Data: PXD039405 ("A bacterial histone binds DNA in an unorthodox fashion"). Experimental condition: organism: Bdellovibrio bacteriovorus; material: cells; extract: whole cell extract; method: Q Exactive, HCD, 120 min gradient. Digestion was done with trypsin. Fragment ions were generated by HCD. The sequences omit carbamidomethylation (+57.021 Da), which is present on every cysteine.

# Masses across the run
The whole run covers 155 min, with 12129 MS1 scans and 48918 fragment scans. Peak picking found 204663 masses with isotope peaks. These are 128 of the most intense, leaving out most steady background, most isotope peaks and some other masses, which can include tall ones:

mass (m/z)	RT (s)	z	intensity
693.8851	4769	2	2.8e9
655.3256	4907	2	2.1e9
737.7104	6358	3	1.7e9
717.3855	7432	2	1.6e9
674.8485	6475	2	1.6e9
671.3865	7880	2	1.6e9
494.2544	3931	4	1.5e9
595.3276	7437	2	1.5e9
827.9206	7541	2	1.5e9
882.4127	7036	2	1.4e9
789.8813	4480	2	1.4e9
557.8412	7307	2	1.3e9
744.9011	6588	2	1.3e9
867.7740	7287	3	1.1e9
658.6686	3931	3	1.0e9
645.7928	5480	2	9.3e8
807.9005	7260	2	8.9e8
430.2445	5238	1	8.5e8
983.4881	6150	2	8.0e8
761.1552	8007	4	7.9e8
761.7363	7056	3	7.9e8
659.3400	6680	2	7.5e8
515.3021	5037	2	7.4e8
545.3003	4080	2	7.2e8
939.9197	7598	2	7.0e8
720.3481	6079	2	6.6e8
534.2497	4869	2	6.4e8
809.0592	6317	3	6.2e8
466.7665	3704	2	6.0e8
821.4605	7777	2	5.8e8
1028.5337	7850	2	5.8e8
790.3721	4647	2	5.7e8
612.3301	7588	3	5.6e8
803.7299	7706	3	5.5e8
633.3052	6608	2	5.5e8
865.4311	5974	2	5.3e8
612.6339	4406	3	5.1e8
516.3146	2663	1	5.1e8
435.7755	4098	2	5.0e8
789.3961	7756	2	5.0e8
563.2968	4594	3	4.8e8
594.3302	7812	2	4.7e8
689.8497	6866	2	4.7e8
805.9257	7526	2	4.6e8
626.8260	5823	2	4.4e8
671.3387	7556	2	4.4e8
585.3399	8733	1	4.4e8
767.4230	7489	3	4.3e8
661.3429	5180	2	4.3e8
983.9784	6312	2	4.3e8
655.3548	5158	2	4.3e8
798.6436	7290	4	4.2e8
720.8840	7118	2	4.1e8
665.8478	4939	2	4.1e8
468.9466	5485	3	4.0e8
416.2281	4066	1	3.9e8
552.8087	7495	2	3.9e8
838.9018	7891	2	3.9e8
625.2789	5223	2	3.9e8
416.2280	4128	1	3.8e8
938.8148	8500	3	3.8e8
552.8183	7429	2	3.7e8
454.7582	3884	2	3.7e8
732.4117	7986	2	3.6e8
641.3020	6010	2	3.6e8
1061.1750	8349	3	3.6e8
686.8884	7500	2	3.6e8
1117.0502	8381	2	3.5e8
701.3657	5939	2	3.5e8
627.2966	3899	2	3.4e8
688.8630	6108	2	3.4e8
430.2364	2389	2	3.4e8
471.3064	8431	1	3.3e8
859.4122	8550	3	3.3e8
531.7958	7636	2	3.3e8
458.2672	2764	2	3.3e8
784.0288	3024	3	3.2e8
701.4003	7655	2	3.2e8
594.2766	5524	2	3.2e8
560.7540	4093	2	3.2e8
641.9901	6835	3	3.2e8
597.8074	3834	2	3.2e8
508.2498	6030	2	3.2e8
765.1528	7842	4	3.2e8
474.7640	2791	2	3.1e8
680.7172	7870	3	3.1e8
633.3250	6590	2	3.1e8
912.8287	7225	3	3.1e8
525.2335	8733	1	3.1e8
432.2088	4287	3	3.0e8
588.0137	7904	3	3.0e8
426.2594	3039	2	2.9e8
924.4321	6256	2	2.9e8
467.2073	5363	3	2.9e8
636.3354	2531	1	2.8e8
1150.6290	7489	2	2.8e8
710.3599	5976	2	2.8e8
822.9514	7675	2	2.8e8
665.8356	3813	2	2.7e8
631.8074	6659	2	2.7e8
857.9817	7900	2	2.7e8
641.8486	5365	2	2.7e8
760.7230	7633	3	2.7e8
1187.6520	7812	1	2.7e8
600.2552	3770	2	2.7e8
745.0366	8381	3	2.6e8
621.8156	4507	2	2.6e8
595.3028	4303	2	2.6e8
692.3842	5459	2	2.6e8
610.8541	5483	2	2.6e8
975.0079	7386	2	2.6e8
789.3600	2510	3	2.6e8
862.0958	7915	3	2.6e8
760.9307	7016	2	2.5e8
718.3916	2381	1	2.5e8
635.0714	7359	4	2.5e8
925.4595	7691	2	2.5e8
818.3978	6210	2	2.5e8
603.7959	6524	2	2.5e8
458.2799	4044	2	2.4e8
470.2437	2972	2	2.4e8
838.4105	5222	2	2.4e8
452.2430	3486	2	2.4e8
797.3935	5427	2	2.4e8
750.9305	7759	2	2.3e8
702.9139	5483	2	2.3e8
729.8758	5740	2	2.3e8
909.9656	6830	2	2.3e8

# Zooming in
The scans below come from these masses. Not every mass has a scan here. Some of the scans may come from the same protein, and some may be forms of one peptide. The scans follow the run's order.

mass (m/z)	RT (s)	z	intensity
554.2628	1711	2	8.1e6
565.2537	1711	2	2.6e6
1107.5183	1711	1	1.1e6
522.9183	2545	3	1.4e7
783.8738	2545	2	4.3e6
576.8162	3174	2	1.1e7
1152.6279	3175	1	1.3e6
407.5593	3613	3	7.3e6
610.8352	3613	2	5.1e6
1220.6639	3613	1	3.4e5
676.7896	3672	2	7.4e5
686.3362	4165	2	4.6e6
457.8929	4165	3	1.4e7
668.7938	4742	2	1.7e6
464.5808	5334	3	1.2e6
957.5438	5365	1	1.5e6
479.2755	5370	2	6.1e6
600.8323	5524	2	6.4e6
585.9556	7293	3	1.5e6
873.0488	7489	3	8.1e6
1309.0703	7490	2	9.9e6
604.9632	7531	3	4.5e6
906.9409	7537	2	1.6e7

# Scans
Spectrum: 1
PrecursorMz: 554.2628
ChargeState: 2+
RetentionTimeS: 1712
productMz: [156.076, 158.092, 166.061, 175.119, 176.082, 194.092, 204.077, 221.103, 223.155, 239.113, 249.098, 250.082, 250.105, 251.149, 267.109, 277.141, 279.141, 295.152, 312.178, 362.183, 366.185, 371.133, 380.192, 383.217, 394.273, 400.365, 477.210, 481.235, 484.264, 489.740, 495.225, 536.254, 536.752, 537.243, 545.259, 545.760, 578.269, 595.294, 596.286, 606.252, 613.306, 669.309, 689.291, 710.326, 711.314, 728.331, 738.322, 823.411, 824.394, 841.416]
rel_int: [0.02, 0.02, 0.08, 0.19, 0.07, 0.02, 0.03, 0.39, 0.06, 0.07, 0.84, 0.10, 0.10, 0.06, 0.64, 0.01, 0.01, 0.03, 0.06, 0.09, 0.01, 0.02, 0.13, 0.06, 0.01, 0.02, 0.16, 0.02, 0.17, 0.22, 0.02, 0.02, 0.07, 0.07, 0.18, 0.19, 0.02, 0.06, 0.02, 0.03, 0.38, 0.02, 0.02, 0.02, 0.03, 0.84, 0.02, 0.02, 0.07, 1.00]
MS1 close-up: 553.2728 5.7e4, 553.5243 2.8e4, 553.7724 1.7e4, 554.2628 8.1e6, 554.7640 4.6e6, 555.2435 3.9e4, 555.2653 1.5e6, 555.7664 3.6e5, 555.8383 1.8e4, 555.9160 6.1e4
Matches:
1. EHLDETAHR, 0.99
Peak identities: {"y1-NH3": 158.092, "y1": 175.119, "internal HL-CO": 223.155, "a2": 239.113, "b2-H2O": 249.098, "internal HL": 251.149, "b2": 267.109, "y2-NH3": 295.152, "y2": 312.178, "b3-H2O": 362.183, "y3-NH3": 366.185, "b3": 380.192, "y3": 383.217, "b4-H2O": 477.210, "y4": 484.264, "y8^2": 489.740, "b4": 495.225, "prec-H2O^2": 545.259, "prec-H2O^2 iso1": 545.760, "y5-H2O": 595.294, "b5-H2O": 606.252, "y5": 613.306, "y6-H2O": 710.326, "y6": 728.331, "y7-H2O": 823.411, "y7-NH3": 824.394, "y7": 841.416}

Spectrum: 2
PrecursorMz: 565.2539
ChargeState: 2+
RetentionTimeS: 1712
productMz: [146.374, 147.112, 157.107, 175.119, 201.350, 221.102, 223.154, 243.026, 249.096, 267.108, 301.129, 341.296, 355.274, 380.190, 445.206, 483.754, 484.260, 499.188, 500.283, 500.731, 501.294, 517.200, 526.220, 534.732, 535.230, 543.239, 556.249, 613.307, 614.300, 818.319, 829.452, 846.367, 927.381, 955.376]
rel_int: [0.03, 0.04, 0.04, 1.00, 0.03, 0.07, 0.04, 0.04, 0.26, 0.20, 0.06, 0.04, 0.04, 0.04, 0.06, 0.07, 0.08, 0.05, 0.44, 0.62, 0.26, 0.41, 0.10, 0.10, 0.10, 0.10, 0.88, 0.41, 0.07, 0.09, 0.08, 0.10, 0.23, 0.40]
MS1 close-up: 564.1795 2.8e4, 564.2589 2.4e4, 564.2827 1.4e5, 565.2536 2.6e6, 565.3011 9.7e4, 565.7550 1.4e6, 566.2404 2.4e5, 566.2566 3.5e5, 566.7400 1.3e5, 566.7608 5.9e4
Against scan 1, the neutral mass is about 21.98 Da heavier. The peaks in common include that scan's b2, b3, y1, y4 and y5. Moved by the same mass, divided by the ion's charge: that scan's b4 to 517.200, y8^2 to 500.731.
Matches:
1. EHLDETAHR with a sodium ion in place of a proton (+21.982 Da) (unlocalised), 0.90
Peak identities: {"y1-H2O": 157.107, "y1": 175.119, "b2-H2O": 249.096, "b2": 267.108, "b3": 380.190, "y4": 484.260, "b4-H2O": 499.188, "y8^2": 500.731, "b4": 517.200, "prec-H2O^2": 556.249, "y5": 613.307, "b7": 818.319, "y7-NH3": 846.367, "b8": 955.376}

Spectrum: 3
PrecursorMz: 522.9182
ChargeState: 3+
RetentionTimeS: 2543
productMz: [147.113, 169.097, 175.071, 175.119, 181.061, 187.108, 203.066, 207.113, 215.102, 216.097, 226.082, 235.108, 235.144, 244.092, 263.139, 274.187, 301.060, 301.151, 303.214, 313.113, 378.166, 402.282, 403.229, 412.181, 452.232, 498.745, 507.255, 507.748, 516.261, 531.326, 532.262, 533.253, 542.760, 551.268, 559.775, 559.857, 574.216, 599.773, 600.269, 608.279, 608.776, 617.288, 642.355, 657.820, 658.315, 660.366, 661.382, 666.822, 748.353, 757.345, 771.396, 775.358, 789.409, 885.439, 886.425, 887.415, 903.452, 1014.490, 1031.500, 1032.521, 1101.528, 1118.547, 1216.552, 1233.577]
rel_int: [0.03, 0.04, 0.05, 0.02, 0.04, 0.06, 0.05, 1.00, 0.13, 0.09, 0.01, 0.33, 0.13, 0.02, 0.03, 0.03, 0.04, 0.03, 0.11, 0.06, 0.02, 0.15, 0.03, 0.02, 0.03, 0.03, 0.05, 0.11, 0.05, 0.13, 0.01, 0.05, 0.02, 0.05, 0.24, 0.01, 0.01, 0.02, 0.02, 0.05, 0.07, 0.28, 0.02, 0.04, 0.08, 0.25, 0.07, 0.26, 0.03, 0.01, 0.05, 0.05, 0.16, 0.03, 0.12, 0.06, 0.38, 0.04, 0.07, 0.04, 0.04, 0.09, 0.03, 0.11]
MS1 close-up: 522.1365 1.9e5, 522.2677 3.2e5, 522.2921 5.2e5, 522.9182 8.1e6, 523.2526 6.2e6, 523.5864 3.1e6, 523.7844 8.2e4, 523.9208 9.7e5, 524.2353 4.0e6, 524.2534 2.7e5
Matches:
1. AYVDSQNEEEVRK, 0.99
Peak identities: {"y1": 147.113, "internal DS-CO": 175.071, "internal VD-CO": 187.108, "internal DS": 203.066, "a2": 207.113, "internal VD": 215.102, "internal SQ": 216.097, "internal NE-H2O": 226.082, "b2": 235.108, "internal YV-CO": 235.144, "internal NE": 244.092, "internal YV": 263.139, "y2": 303.214, "internal YVD": 378.166, "y3": 402.282, "y7^2": 452.232, "y8-H2O^2": 507.255, "y8-NH3^2": 507.748, "y8^2": 516.261, "y4": 531.326, "y9^2": 559.775, "y10-H2O^2": 608.279, "y10-NH3^2": 608.776, "y10^2": 617.288, "y5-H2O": 642.355, "y11-H2O^2": 657.820, "y11-NH3^2": 658.315, "y5": 660.366, "y11^2": 666.822, "y12^2": 748.353, "y6-H2O": 771.396, "y6": 789.409, "y7-H2O": 885.439, "y7-NH3": 886.425, "y7": 903.452, "y8-NH3": 1014.490, "y9": 1118.547, "y10-NH3": 1216.552, "y10": 1233.577}

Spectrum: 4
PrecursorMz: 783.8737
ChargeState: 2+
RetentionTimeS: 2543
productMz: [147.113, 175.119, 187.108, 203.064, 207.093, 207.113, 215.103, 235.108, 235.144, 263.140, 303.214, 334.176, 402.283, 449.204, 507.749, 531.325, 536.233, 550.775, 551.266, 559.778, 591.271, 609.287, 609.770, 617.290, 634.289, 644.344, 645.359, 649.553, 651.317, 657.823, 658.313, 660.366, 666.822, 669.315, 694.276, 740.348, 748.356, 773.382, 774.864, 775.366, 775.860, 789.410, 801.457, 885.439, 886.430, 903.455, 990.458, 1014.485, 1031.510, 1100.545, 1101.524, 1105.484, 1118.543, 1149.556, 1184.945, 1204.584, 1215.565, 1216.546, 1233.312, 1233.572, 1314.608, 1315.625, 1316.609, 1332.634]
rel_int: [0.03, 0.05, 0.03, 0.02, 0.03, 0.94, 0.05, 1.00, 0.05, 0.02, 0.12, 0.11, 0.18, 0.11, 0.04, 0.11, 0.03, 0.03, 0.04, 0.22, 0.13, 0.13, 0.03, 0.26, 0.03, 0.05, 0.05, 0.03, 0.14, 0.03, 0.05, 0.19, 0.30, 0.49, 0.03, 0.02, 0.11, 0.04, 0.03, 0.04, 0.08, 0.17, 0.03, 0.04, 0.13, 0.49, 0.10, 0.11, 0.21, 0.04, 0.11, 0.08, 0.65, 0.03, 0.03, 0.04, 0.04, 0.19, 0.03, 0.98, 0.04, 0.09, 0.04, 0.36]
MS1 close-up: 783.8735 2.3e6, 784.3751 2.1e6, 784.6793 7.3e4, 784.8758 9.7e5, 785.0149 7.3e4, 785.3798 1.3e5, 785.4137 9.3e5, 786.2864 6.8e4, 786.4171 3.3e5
The same neutral mass as scan 3, at another charge and at about the same time. Recurring here: that scan's y6, y7, y9, y9^2, y10, y10^2, y11^2 and y12^2.
Matches:
1. AYVDSQNEEEVRK, 0.99
Peak identities: {"y1": 147.113, "internal VD-CO": 187.108, "internal DS": 203.064, "a2": 207.113, "internal VD": 215.103, "b2": 235.108, "internal YV-CO": 235.144, "internal YV": 263.140, "y2": 303.214, "b3": 334.176, "y3": 402.283, "b4": 449.204, "y8-NH3^2": 507.749, "y4": 531.325, "b5": 536.233, "y9-H2O^2": 550.775, "y9-NH3^2": 551.266, "y9^2": 559.778, "y10^2": 617.290, "y11-H2O^2": 657.823, "y11-NH3^2": 658.313, "y5": 660.366, "y11^2": 666.822, "y12^2": 748.356, "prec-H2O^2": 774.864, "prec-NH3^2": 775.366, "y6": 789.410, "y7-H2O": 885.439, "y7-NH3": 886.430, "y7": 903.455, "y8-NH3": 1014.485, "y8": 1031.510, "y9-NH3": 1101.524, "y9": 1118.543, "y10-H2O": 1215.565, "y10-NH3": 1216.546, "y10": 1233.572, "y11": 1332.634}

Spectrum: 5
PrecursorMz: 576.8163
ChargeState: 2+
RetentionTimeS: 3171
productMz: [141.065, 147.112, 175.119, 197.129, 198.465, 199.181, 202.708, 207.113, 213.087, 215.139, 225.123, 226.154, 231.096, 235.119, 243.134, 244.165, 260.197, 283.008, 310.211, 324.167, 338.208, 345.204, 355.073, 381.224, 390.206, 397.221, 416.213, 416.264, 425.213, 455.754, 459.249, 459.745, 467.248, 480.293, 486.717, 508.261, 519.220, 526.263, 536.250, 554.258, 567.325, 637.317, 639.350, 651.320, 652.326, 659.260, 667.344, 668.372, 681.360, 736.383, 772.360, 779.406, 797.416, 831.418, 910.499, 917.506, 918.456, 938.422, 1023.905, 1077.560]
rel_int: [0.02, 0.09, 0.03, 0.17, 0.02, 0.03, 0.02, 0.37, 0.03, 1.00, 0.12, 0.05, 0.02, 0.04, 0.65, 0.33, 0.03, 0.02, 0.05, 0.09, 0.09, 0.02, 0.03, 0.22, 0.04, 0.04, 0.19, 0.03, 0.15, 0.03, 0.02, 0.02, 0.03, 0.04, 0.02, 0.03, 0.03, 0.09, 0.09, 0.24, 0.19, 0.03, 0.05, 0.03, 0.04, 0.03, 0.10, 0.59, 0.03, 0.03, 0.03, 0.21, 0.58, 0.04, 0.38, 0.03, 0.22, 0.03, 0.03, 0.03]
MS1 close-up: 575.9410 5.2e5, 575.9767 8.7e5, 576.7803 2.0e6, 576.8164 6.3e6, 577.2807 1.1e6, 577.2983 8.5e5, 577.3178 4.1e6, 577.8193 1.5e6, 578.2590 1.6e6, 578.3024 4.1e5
Matches:
1. ELIETSVHPK, 0.99
Peak identities: {"y1": 147.112, "internal ET-H2O": 213.087, "a2": 215.139, "b2-H2O": 225.123, "y2-H2O": 226.154, "internal ET": 231.096, "internal HP": 235.119, "b2": 243.134, "y2": 244.165, "internal SVH": 324.167, "b3-H2O": 338.208, "y3": 381.224, "y7-H2O^2": 390.206, "internal TSVH": 425.213, "y8^2": 455.754, "b4-H2O": 467.248, "y4": 480.293, "y5": 567.325, "y6": 668.372, "y7-H2O": 779.406, "y7": 797.416, "y8": 910.499}

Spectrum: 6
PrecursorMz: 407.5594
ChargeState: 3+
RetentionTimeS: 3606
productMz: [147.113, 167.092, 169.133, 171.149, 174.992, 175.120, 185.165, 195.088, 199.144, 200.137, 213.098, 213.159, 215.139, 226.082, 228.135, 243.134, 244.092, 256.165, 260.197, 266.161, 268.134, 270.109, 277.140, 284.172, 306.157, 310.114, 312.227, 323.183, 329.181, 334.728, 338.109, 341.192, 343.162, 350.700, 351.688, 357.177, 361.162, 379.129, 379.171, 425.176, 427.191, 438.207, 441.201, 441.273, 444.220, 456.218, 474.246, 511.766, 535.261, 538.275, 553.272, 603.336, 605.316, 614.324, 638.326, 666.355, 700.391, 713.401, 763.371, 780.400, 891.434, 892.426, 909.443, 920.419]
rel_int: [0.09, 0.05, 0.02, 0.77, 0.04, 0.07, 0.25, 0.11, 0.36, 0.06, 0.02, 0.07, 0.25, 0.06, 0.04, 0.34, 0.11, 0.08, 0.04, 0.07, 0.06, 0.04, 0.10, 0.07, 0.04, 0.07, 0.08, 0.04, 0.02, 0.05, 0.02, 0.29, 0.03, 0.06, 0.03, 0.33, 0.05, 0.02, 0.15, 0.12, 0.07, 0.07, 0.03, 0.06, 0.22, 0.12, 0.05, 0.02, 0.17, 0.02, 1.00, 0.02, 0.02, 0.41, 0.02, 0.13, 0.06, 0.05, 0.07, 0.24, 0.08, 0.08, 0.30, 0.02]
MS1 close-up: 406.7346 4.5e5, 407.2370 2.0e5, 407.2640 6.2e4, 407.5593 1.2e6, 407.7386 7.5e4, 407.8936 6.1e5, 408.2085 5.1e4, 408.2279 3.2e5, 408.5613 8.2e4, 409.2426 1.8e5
Matches:
1. VVIENLPDGHK, 0.99
Peak identities: {"y1": 147.113, "internal GH-CO": 167.092, "a2": 171.149, "internal VI-CO": 185.165, "internal GH": 195.088, "b2": 199.144, "internal VI": 213.159, "internal IE-CO": 215.139, "internal EN-H2O": 226.082, "internal NL": 228.135, "internal IE": 243.134, "internal EN": 244.092, "y2-H2O": 266.161, "y5-H2O^2": 268.134, "internal PDG": 270.109, "y5^2": 277.140, "y2": 284.172, "internal DGH": 310.114, "b3": 312.227, "y3-H2O": 323.183, "y3": 341.192, "internal IEN": 357.177, "y4-H2O": 438.207, "b4": 441.273, "y4": 456.218, "y9^2": 511.766, "y5-H2O": 535.261, "y5": 553.272, "y6": 666.355, "y7-NH3": 763.371, "y7": 780.400, "y8-H2O": 891.434, "y8": 909.443}

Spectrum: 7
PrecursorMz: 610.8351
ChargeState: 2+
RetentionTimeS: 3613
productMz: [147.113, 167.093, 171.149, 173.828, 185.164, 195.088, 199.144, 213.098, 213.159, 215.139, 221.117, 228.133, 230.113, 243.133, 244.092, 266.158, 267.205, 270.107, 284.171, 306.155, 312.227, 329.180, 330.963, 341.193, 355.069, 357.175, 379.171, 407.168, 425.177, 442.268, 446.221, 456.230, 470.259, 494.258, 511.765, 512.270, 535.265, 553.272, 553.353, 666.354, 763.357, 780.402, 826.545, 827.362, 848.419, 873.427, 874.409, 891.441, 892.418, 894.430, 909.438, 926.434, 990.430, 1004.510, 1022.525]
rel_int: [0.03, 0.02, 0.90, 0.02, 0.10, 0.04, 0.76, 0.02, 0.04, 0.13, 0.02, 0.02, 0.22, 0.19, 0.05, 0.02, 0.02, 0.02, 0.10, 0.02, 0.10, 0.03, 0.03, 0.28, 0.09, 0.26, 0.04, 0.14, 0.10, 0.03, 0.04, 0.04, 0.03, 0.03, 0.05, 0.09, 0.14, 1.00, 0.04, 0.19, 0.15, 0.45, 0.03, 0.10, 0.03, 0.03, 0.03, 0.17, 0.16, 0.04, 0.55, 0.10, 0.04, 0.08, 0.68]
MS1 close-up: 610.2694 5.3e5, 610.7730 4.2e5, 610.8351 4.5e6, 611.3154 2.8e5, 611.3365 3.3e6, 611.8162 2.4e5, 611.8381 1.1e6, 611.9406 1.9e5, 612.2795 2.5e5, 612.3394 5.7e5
Same neutral mass as scan 6, in a different charge state and at about the same time. The peaks in common include that scan's y1, y2, y3, y5, y6, y7, y8 and y9^2.
Matches:
1. VVIENLPDGHK, 0.99
Peak identities: {"y1": 147.113, "internal GH-CO": 167.093, "a2": 171.149, "internal VI-CO": 185.164, "internal GH": 195.088, "b2": 199.144, "internal VI": 213.159, "internal IE-CO": 215.139, "internal NL": 228.133, "internal IE": 243.133, "internal EN": 244.092, "y2-H2O": 266.158, "internal PDG": 270.107, "y2": 284.171, "b3": 312.227, "y3": 341.193, "internal IEN": 357.175, "internal PDGH": 407.168, "y8-H2O^2": 446.221, "internal IENL": 470.259, "y9^2": 511.765, "y5-H2O": 535.265, "y5": 553.272, "y6": 666.354, "y7": 780.402, "y8-NH3": 892.418, "y8": 909.438, "y9-H2O": 1004.510, "y9": 1022.525}

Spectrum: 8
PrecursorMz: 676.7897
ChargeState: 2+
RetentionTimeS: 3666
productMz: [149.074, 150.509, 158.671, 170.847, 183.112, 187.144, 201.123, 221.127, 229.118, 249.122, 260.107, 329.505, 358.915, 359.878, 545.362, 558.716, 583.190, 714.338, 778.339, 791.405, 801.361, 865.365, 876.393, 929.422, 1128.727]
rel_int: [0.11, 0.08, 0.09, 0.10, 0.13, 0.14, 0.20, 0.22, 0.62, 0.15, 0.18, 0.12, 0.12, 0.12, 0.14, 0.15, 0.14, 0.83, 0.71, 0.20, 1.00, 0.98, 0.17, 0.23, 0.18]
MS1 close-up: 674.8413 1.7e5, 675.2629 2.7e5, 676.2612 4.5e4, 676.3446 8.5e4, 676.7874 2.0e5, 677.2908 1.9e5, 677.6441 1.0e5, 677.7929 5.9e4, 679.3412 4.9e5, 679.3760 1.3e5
Matches:
1. IDMQSPNMNM(ox)R, 0.50
2. IDMQSPNM(ox)NMR, 0.40
Peak identities for the first candidate: {"a2": 201.123, "b2": 229.118, "y6-CH4SO": 714.338, "y6": 778.339, "y7": 865.365, "y8-CH4SO": 929.422}

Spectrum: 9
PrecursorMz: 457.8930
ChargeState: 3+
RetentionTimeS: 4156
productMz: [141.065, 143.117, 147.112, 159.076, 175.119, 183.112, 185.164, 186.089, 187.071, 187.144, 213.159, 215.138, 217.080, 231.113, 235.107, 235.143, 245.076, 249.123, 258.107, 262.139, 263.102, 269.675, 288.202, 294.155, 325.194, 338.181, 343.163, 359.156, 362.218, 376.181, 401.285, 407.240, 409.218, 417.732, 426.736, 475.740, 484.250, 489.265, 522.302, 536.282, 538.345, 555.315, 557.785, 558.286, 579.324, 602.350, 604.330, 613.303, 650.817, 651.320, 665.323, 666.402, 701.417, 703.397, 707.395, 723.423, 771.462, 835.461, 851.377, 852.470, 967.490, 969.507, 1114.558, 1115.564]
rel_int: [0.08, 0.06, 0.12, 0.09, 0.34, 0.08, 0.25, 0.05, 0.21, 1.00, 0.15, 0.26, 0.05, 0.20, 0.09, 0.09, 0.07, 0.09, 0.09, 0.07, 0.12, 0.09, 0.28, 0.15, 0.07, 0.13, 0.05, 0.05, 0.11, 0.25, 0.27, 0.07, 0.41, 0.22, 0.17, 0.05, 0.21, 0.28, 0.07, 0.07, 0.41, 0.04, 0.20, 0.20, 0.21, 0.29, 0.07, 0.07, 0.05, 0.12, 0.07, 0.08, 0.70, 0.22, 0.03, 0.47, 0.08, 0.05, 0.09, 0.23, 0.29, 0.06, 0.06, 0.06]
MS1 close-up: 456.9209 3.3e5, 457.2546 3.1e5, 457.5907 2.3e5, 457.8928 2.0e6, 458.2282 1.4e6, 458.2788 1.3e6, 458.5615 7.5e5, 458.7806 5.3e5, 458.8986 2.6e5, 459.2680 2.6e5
Matches:
1. AGEFDEGQHILR, 0.99
Peak identities: {"y1": 175.119, "b3": 258.107, "y4^2": 269.675, "y2": 288.202, "y5-NH3^2": 325.194, "y6^2": 362.218, "y3": 401.285, "y7-H2O^2": 417.732, "y7^2": 426.736, "y8-NH3^2": 475.740, "y8^2": 484.250, "y4": 538.345, "y9^2": 557.785, "y9^2 iso1": 558.286, "y10-H2O^2": 613.303, "y11^2": 650.817, "y5": 666.402, "y6": 723.423, "y7": 852.470, "y8": 967.490, "y9": 1114.558, "y9 iso1": 1115.564}

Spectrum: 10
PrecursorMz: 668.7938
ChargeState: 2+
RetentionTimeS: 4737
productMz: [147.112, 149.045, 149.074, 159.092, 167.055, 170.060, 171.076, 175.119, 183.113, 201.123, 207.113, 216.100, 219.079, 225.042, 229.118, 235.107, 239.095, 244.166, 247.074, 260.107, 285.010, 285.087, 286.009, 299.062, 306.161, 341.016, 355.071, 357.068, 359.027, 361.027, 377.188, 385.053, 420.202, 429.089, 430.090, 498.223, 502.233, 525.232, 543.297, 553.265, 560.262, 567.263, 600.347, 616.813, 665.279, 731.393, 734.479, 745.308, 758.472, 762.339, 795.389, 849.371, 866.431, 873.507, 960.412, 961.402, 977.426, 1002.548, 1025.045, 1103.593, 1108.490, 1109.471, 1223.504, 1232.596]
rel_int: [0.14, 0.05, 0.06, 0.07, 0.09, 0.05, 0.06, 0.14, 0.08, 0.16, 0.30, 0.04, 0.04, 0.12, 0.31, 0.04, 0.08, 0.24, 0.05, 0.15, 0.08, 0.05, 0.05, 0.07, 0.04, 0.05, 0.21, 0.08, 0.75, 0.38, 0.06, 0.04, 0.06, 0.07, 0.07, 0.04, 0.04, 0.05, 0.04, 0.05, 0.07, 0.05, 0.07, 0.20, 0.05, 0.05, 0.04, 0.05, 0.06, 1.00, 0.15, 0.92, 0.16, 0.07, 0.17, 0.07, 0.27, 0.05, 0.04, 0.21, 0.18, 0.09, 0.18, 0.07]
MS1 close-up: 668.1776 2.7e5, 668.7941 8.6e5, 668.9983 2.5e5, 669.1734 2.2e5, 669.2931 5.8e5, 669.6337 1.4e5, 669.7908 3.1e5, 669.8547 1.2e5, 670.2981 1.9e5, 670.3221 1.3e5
Matches:
1. IDMQSPNMNMR, 0.99
Peak identities: {"y1": 175.119, "a2": 201.123, "b2": 229.118, "y2": 306.161, "y3": 420.202, "y5": 665.279, "y6-NH3": 745.308, "y6": 762.339, "y7": 849.371, "y8-NH3": 960.412, "y8": 977.426, "y9": 1108.490, "y10": 1223.504}

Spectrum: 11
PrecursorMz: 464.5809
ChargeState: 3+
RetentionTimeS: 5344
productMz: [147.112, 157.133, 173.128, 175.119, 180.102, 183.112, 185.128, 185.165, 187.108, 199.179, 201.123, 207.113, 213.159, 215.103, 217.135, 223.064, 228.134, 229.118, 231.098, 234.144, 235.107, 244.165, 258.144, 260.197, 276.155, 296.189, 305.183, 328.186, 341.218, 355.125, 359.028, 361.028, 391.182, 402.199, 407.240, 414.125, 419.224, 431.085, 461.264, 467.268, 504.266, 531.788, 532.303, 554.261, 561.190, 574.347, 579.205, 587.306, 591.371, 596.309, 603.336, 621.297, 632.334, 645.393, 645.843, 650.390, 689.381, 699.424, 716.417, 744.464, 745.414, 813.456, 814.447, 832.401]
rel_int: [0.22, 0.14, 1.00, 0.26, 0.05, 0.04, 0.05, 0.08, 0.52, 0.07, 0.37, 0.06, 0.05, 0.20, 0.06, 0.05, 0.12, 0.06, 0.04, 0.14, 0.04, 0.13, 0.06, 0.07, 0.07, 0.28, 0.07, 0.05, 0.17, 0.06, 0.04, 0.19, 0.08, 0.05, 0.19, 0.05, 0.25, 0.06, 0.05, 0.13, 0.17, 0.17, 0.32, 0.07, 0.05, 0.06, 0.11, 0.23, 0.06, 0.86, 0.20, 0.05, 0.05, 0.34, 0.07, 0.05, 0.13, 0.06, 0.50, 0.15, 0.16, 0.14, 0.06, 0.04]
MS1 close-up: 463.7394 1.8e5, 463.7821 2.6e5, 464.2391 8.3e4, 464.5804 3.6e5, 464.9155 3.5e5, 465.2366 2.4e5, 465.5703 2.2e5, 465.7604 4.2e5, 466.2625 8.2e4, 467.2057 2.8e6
Matches:
1. TVEENLDLFRR, 0.99
Peak identities: {"a2": 173.128, "y1": 175.119, "b2-H2O": 183.112, "b2": 201.123, "y4^2": 296.189, "y3-NH3": 461.264, "y7^2": 467.268, "y8^2": 531.788, "y4-NH3": 574.347, "y9-H2O^2": 587.306, "y4": 591.371, "y9^2": 596.309, "y10^2": 645.843}

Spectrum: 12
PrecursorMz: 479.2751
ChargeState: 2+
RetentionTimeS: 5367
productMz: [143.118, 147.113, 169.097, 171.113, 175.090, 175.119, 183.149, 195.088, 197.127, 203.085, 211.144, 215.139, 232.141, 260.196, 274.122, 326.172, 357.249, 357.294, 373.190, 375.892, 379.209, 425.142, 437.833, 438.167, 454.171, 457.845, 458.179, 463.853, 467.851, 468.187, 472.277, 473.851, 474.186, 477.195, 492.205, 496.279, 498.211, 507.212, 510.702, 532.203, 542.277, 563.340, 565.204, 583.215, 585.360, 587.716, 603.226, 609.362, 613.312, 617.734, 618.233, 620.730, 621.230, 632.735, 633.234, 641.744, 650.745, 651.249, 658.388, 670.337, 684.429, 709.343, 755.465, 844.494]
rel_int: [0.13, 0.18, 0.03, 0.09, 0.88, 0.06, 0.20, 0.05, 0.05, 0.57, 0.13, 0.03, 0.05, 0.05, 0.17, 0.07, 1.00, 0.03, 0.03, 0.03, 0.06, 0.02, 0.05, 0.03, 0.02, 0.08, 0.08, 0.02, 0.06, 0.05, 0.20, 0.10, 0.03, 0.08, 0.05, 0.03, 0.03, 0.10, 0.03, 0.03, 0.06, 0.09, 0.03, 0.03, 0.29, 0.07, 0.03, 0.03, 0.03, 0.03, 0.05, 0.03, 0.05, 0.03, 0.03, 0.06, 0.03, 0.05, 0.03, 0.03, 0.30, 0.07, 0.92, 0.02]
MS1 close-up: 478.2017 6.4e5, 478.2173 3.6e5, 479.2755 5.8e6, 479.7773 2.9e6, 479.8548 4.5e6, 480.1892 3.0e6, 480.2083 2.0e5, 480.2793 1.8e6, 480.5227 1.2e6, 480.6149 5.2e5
Matches:
1. AMAVLDPIK, 0.99
Peak identities: {"internal AV-CO": 143.118, "y1": 147.113, "internal AV": 171.113, "a2": 175.090, "internal PI-CO": 183.149, "b2": 203.085, "internal PI": 211.144, "y2": 260.196, "b3": 274.122, "internal LDP": 326.172, "y3": 357.249, "b4": 373.190, "y4": 472.277, "y5": 585.360, "y6": 684.429, "y7": 755.465}

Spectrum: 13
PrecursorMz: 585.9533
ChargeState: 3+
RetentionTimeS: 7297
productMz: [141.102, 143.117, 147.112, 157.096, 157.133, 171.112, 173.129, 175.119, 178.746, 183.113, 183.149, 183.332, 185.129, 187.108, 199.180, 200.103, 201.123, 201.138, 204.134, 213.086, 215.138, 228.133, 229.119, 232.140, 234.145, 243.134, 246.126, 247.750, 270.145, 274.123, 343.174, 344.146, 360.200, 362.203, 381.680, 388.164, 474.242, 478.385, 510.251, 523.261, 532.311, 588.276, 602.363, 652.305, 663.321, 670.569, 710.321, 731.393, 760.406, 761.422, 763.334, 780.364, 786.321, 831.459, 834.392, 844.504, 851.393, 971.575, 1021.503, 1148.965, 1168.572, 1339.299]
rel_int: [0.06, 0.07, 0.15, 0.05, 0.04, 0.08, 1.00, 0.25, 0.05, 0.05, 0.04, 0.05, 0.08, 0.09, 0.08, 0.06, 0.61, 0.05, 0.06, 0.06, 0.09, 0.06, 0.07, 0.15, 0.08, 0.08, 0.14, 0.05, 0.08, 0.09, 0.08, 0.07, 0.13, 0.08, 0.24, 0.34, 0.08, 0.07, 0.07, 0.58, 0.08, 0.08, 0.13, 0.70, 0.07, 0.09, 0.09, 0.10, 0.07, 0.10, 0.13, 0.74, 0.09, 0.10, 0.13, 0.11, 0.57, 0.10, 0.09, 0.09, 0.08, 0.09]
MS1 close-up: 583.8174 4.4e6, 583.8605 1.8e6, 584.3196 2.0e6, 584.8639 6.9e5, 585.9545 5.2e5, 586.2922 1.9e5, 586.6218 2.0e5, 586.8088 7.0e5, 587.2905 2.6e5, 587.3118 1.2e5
Matches:
1. SICLNFGLAQEYQGR, 0.99
Peak identities: {"internal GL-CO": 143.117, "internal LA-CO": 157.133, "internal GL": 171.112, "a2": 173.129, "y1": 175.119, "b2-H2O": 183.113, "internal LA": 185.129, "internal AQ": 200.103, "b2": 201.123, "internal LN": 228.133, "y2": 232.140, "internal IC-CO": 246.126, "internal IC": 274.123, "y3-NH3": 343.174, "y3": 360.200, "y6-H2O^2": 381.680, "internal CLN": 388.164, "b4": 474.242, "y4": 523.261, "b5": 588.276, "y5": 652.305, "y6-NH3": 763.334, "y6": 780.364, "y7": 851.393, "y9": 1021.503, "y10": 1168.572}

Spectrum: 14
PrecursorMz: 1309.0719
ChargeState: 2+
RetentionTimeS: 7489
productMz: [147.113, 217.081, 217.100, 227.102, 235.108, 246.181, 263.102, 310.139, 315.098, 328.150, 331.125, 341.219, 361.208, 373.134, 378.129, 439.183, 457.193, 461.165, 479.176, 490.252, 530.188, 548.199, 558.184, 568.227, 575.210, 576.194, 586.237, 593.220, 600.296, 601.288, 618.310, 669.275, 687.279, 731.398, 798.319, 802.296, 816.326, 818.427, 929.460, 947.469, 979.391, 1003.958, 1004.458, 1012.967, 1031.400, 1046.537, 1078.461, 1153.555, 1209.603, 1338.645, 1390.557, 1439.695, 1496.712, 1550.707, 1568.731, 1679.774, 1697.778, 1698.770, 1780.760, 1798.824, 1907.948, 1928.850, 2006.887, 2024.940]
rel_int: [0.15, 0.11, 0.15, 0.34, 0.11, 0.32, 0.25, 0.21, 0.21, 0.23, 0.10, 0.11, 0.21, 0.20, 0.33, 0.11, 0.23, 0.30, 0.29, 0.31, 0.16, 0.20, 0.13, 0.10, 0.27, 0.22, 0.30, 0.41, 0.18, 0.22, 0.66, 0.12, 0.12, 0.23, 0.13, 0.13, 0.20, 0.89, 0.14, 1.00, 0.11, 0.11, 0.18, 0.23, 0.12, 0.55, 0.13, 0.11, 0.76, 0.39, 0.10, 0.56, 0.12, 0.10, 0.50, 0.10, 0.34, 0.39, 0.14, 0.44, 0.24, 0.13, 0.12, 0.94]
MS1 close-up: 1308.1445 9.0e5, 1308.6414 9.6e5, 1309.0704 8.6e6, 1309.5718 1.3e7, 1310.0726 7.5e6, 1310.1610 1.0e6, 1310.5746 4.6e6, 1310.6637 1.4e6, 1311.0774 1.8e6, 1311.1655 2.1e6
Matches:
1. FDDTNPETEETEYVESIQEDVK, 0.99
Peak identities: {"y1": 147.113, "internal DT": 217.081, "internal PE": 227.102, "a2": 235.108, "y2": 246.181, "b2": 263.102, "internal PET-H2O": 310.139, "internal PET": 328.150, "internal DTN": 331.125, "y3": 361.208, "internal QED": 373.134, "b3": 378.129, "internal PETE": 457.193, "b4-H2O": 461.165, "b4": 479.176, "y4": 490.252, "b5-H2O": 575.210, "b5-NH3": 576.194, "internal PETEE": 586.237, "b5": 593.220, "y5-H2O": 600.296, "y5-NH3": 601.288, "y5": 618.310, "internal PETEET": 687.279, "y6": 731.398, "b7-NH3": 802.296, "y7": 818.427, "y8-H2O": 929.460, "y8": 947.469, "y17-H2O^2": 1003.958, "y17-NH3^2": 1004.458, "y17^2": 1012.967, "b9-H2O": 1031.400, "y9": 1046.537, "y10": 1209.603, "y11": 1338.645, "y12": 1439.695, "y13-H2O": 1550.707, "y13": 1568.731, "y14-H2O": 1679.774, "y14": 1697.778, "y14 iso1": 1698.770, "y15": 1798.824, "y17-H2O": 2006.887, "y17": 2024.940}

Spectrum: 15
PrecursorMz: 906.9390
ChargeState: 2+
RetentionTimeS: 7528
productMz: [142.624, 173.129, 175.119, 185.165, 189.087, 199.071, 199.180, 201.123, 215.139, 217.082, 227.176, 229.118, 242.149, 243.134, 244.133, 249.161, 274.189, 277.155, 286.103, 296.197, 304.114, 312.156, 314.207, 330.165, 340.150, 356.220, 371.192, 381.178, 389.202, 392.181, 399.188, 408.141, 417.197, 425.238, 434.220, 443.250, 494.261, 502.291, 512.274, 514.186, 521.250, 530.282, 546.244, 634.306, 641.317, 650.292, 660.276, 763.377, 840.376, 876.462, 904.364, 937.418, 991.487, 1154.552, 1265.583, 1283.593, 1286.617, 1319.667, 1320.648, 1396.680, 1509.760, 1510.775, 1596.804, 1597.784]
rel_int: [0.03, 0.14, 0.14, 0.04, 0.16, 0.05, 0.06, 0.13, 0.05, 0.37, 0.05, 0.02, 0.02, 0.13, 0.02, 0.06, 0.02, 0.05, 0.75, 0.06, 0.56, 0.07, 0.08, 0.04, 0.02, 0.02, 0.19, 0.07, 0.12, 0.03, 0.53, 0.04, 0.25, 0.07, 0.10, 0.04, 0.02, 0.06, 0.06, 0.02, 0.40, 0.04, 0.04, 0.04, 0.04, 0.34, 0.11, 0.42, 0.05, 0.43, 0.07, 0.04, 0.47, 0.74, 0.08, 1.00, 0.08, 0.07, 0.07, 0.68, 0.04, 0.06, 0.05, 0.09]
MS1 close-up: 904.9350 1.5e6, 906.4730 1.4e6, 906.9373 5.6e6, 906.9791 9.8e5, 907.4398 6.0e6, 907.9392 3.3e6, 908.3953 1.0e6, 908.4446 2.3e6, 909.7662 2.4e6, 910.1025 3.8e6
Matches:
1. SESIIEYDILESCVR, 0.99
Peak identities: {"internal SI-CO": 173.129, "y1": 175.119, "a2": 189.087, "b2-H2O": 199.071, "internal II-CO": 199.180, "internal SI": 201.123, "internal IE-CO": 215.139, "b2": 217.082, "internal II": 227.176, "internal DI": 229.118, "internal IE": 243.134, "y2": 274.189, "b3-H2O": 286.103, "internal SII-H2O": 296.197, "b3": 304.114, "internal ESI-H2O": 312.156, "internal SII": 314.207, "internal ESI": 330.165, "internal IIE": 356.220, "a4": 389.202, "internal YDI": 392.181, "b4-H2O": 399.188, "internal EYD": 408.141, "b4": 417.197, "y3": 434.220, "internal ESII": 443.250, "a5": 502.291, "b5-H2O": 512.274, "y4": 521.250, "b5": 530.282, "b6-H2O": 641.317, "y5": 650.292, "y6": 763.377, "y7": 876.462, "b8": 937.418, "y8": 991.487, "y9": 1154.552, "y10-H2O": 1265.583, "y10": 1283.593, "y11": 1396.680, "y12": 1509.760, "y12 iso1": 1510.775, "y13": 1596.804}

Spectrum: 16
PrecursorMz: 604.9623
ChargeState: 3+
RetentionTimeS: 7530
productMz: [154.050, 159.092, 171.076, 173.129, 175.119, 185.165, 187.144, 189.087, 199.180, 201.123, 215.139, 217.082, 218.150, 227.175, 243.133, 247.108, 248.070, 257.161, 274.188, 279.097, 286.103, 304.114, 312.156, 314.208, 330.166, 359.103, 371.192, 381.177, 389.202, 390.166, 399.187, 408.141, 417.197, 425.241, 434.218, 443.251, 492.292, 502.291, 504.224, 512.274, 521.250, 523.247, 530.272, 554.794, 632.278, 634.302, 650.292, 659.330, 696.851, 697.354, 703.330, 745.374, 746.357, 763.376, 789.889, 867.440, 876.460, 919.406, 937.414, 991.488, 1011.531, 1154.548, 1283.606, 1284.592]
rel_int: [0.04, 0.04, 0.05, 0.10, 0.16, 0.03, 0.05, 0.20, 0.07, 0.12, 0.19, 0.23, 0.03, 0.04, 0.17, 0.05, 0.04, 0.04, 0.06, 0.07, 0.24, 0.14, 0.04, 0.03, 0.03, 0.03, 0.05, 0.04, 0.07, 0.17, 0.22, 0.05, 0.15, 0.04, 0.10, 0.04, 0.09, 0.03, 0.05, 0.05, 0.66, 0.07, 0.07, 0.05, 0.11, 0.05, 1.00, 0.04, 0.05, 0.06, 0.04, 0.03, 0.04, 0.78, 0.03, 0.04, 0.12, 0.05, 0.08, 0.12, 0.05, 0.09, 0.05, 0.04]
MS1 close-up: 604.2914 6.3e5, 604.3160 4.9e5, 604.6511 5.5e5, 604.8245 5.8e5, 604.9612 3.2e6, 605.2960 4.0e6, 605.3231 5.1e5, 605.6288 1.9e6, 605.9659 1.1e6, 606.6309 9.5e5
Same neutral mass as scan 15, in a different charge state and at about the same time. Shared peaks include scan 15's y2, y3, y4, y5, y6, y7, y8 and y9.
Matches:
1. SESIIEYDILESCVR, 0.99
Peak identities: {"internal SI-CO": 173.129, "y1": 175.119, "a2": 189.087, "internal II-CO": 199.180, "internal SI": 201.123, "internal IE-CO": 215.139, "b2": 217.082, "internal II": 227.175, "internal IE": 243.133, "internal SC": 248.070, "y2-NH3": 257.161, "y2": 274.188, "internal YD": 279.097, "b3-H2O": 286.103, "b3": 304.114, "internal ESI-H2O": 312.156, "internal SII": 314.208, "internal ESI": 330.166, "a4": 389.202, "b4-H2O": 399.187, "internal EYD": 408.141, "b4": 417.197, "y3": 434.218, "internal ESII": 443.251, "y4-NH3": 504.224, "b5-H2O": 512.274, "y4": 521.250, "y5-H2O": 632.278, "y5": 650.292, "b6": 659.330, "y6": 763.376, "y13-H2O^2": 789.889, "y7": 876.460, "b8-H2O": 919.406, "b8": 937.414, "y8": 991.488, "y9": 1154.548}

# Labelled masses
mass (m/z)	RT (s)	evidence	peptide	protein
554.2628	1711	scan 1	EHLDETAHR	glnS
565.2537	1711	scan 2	EHLDETAHR and a sodium ion in place of a proton (+21.982 Da), position not fixed by the fragments	glnS
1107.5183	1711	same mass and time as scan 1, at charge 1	EHLDETAHR	glnS
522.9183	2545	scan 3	AYVDSQNEEEVRK	glnS
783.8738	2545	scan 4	AYVDSQNEEEVRK	glnS
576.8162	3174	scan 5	ELIETSVHPK	glnS
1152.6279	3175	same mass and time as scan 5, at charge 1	ELIETSVHPK	glnS
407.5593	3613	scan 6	VVIENLPDGHK	glnS
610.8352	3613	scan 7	VVIENLPDGHK	glnS
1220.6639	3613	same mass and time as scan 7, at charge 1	VVIENLPDGHK	glnS
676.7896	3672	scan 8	IDMQSPNMNM(ox)R (site uncertain)	glnS
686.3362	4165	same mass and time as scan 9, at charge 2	AGEFDEGQHILR	glnS
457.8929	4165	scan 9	AGEFDEGQHILR	glnS
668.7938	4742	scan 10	IDMQSPNMNMR	glnS
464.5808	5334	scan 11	TVEENLDLFRR	glnS
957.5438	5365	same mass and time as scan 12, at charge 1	AMAVLDPIK	glnS
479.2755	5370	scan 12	AMAVLDPIK	glnS
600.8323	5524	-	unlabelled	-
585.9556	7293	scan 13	SICLNFGLAQEYQGR	glnS
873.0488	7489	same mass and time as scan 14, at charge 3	FDDTNPETEETEYVESIQEDVK	glnS
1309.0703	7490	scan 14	FDDTNPETEETEYVESIQEDVK	glnS
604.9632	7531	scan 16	SESIIEYDILESCVR	glnS
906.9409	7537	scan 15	SESIIEYDILESCVR	glnS

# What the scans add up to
- Scans 1, 2, 3, 4, 5, 6, 7, 8, 9, 10, 11, 12, 13, 14, 15 and 16: 11 peptides of Glutamine--tRNA ligase (glnS, Q6MN89). These scans cover residues 56-70, 75-96, 129-141, 159-169, 172-183, 186-196 and 328-381 of its 564 residues.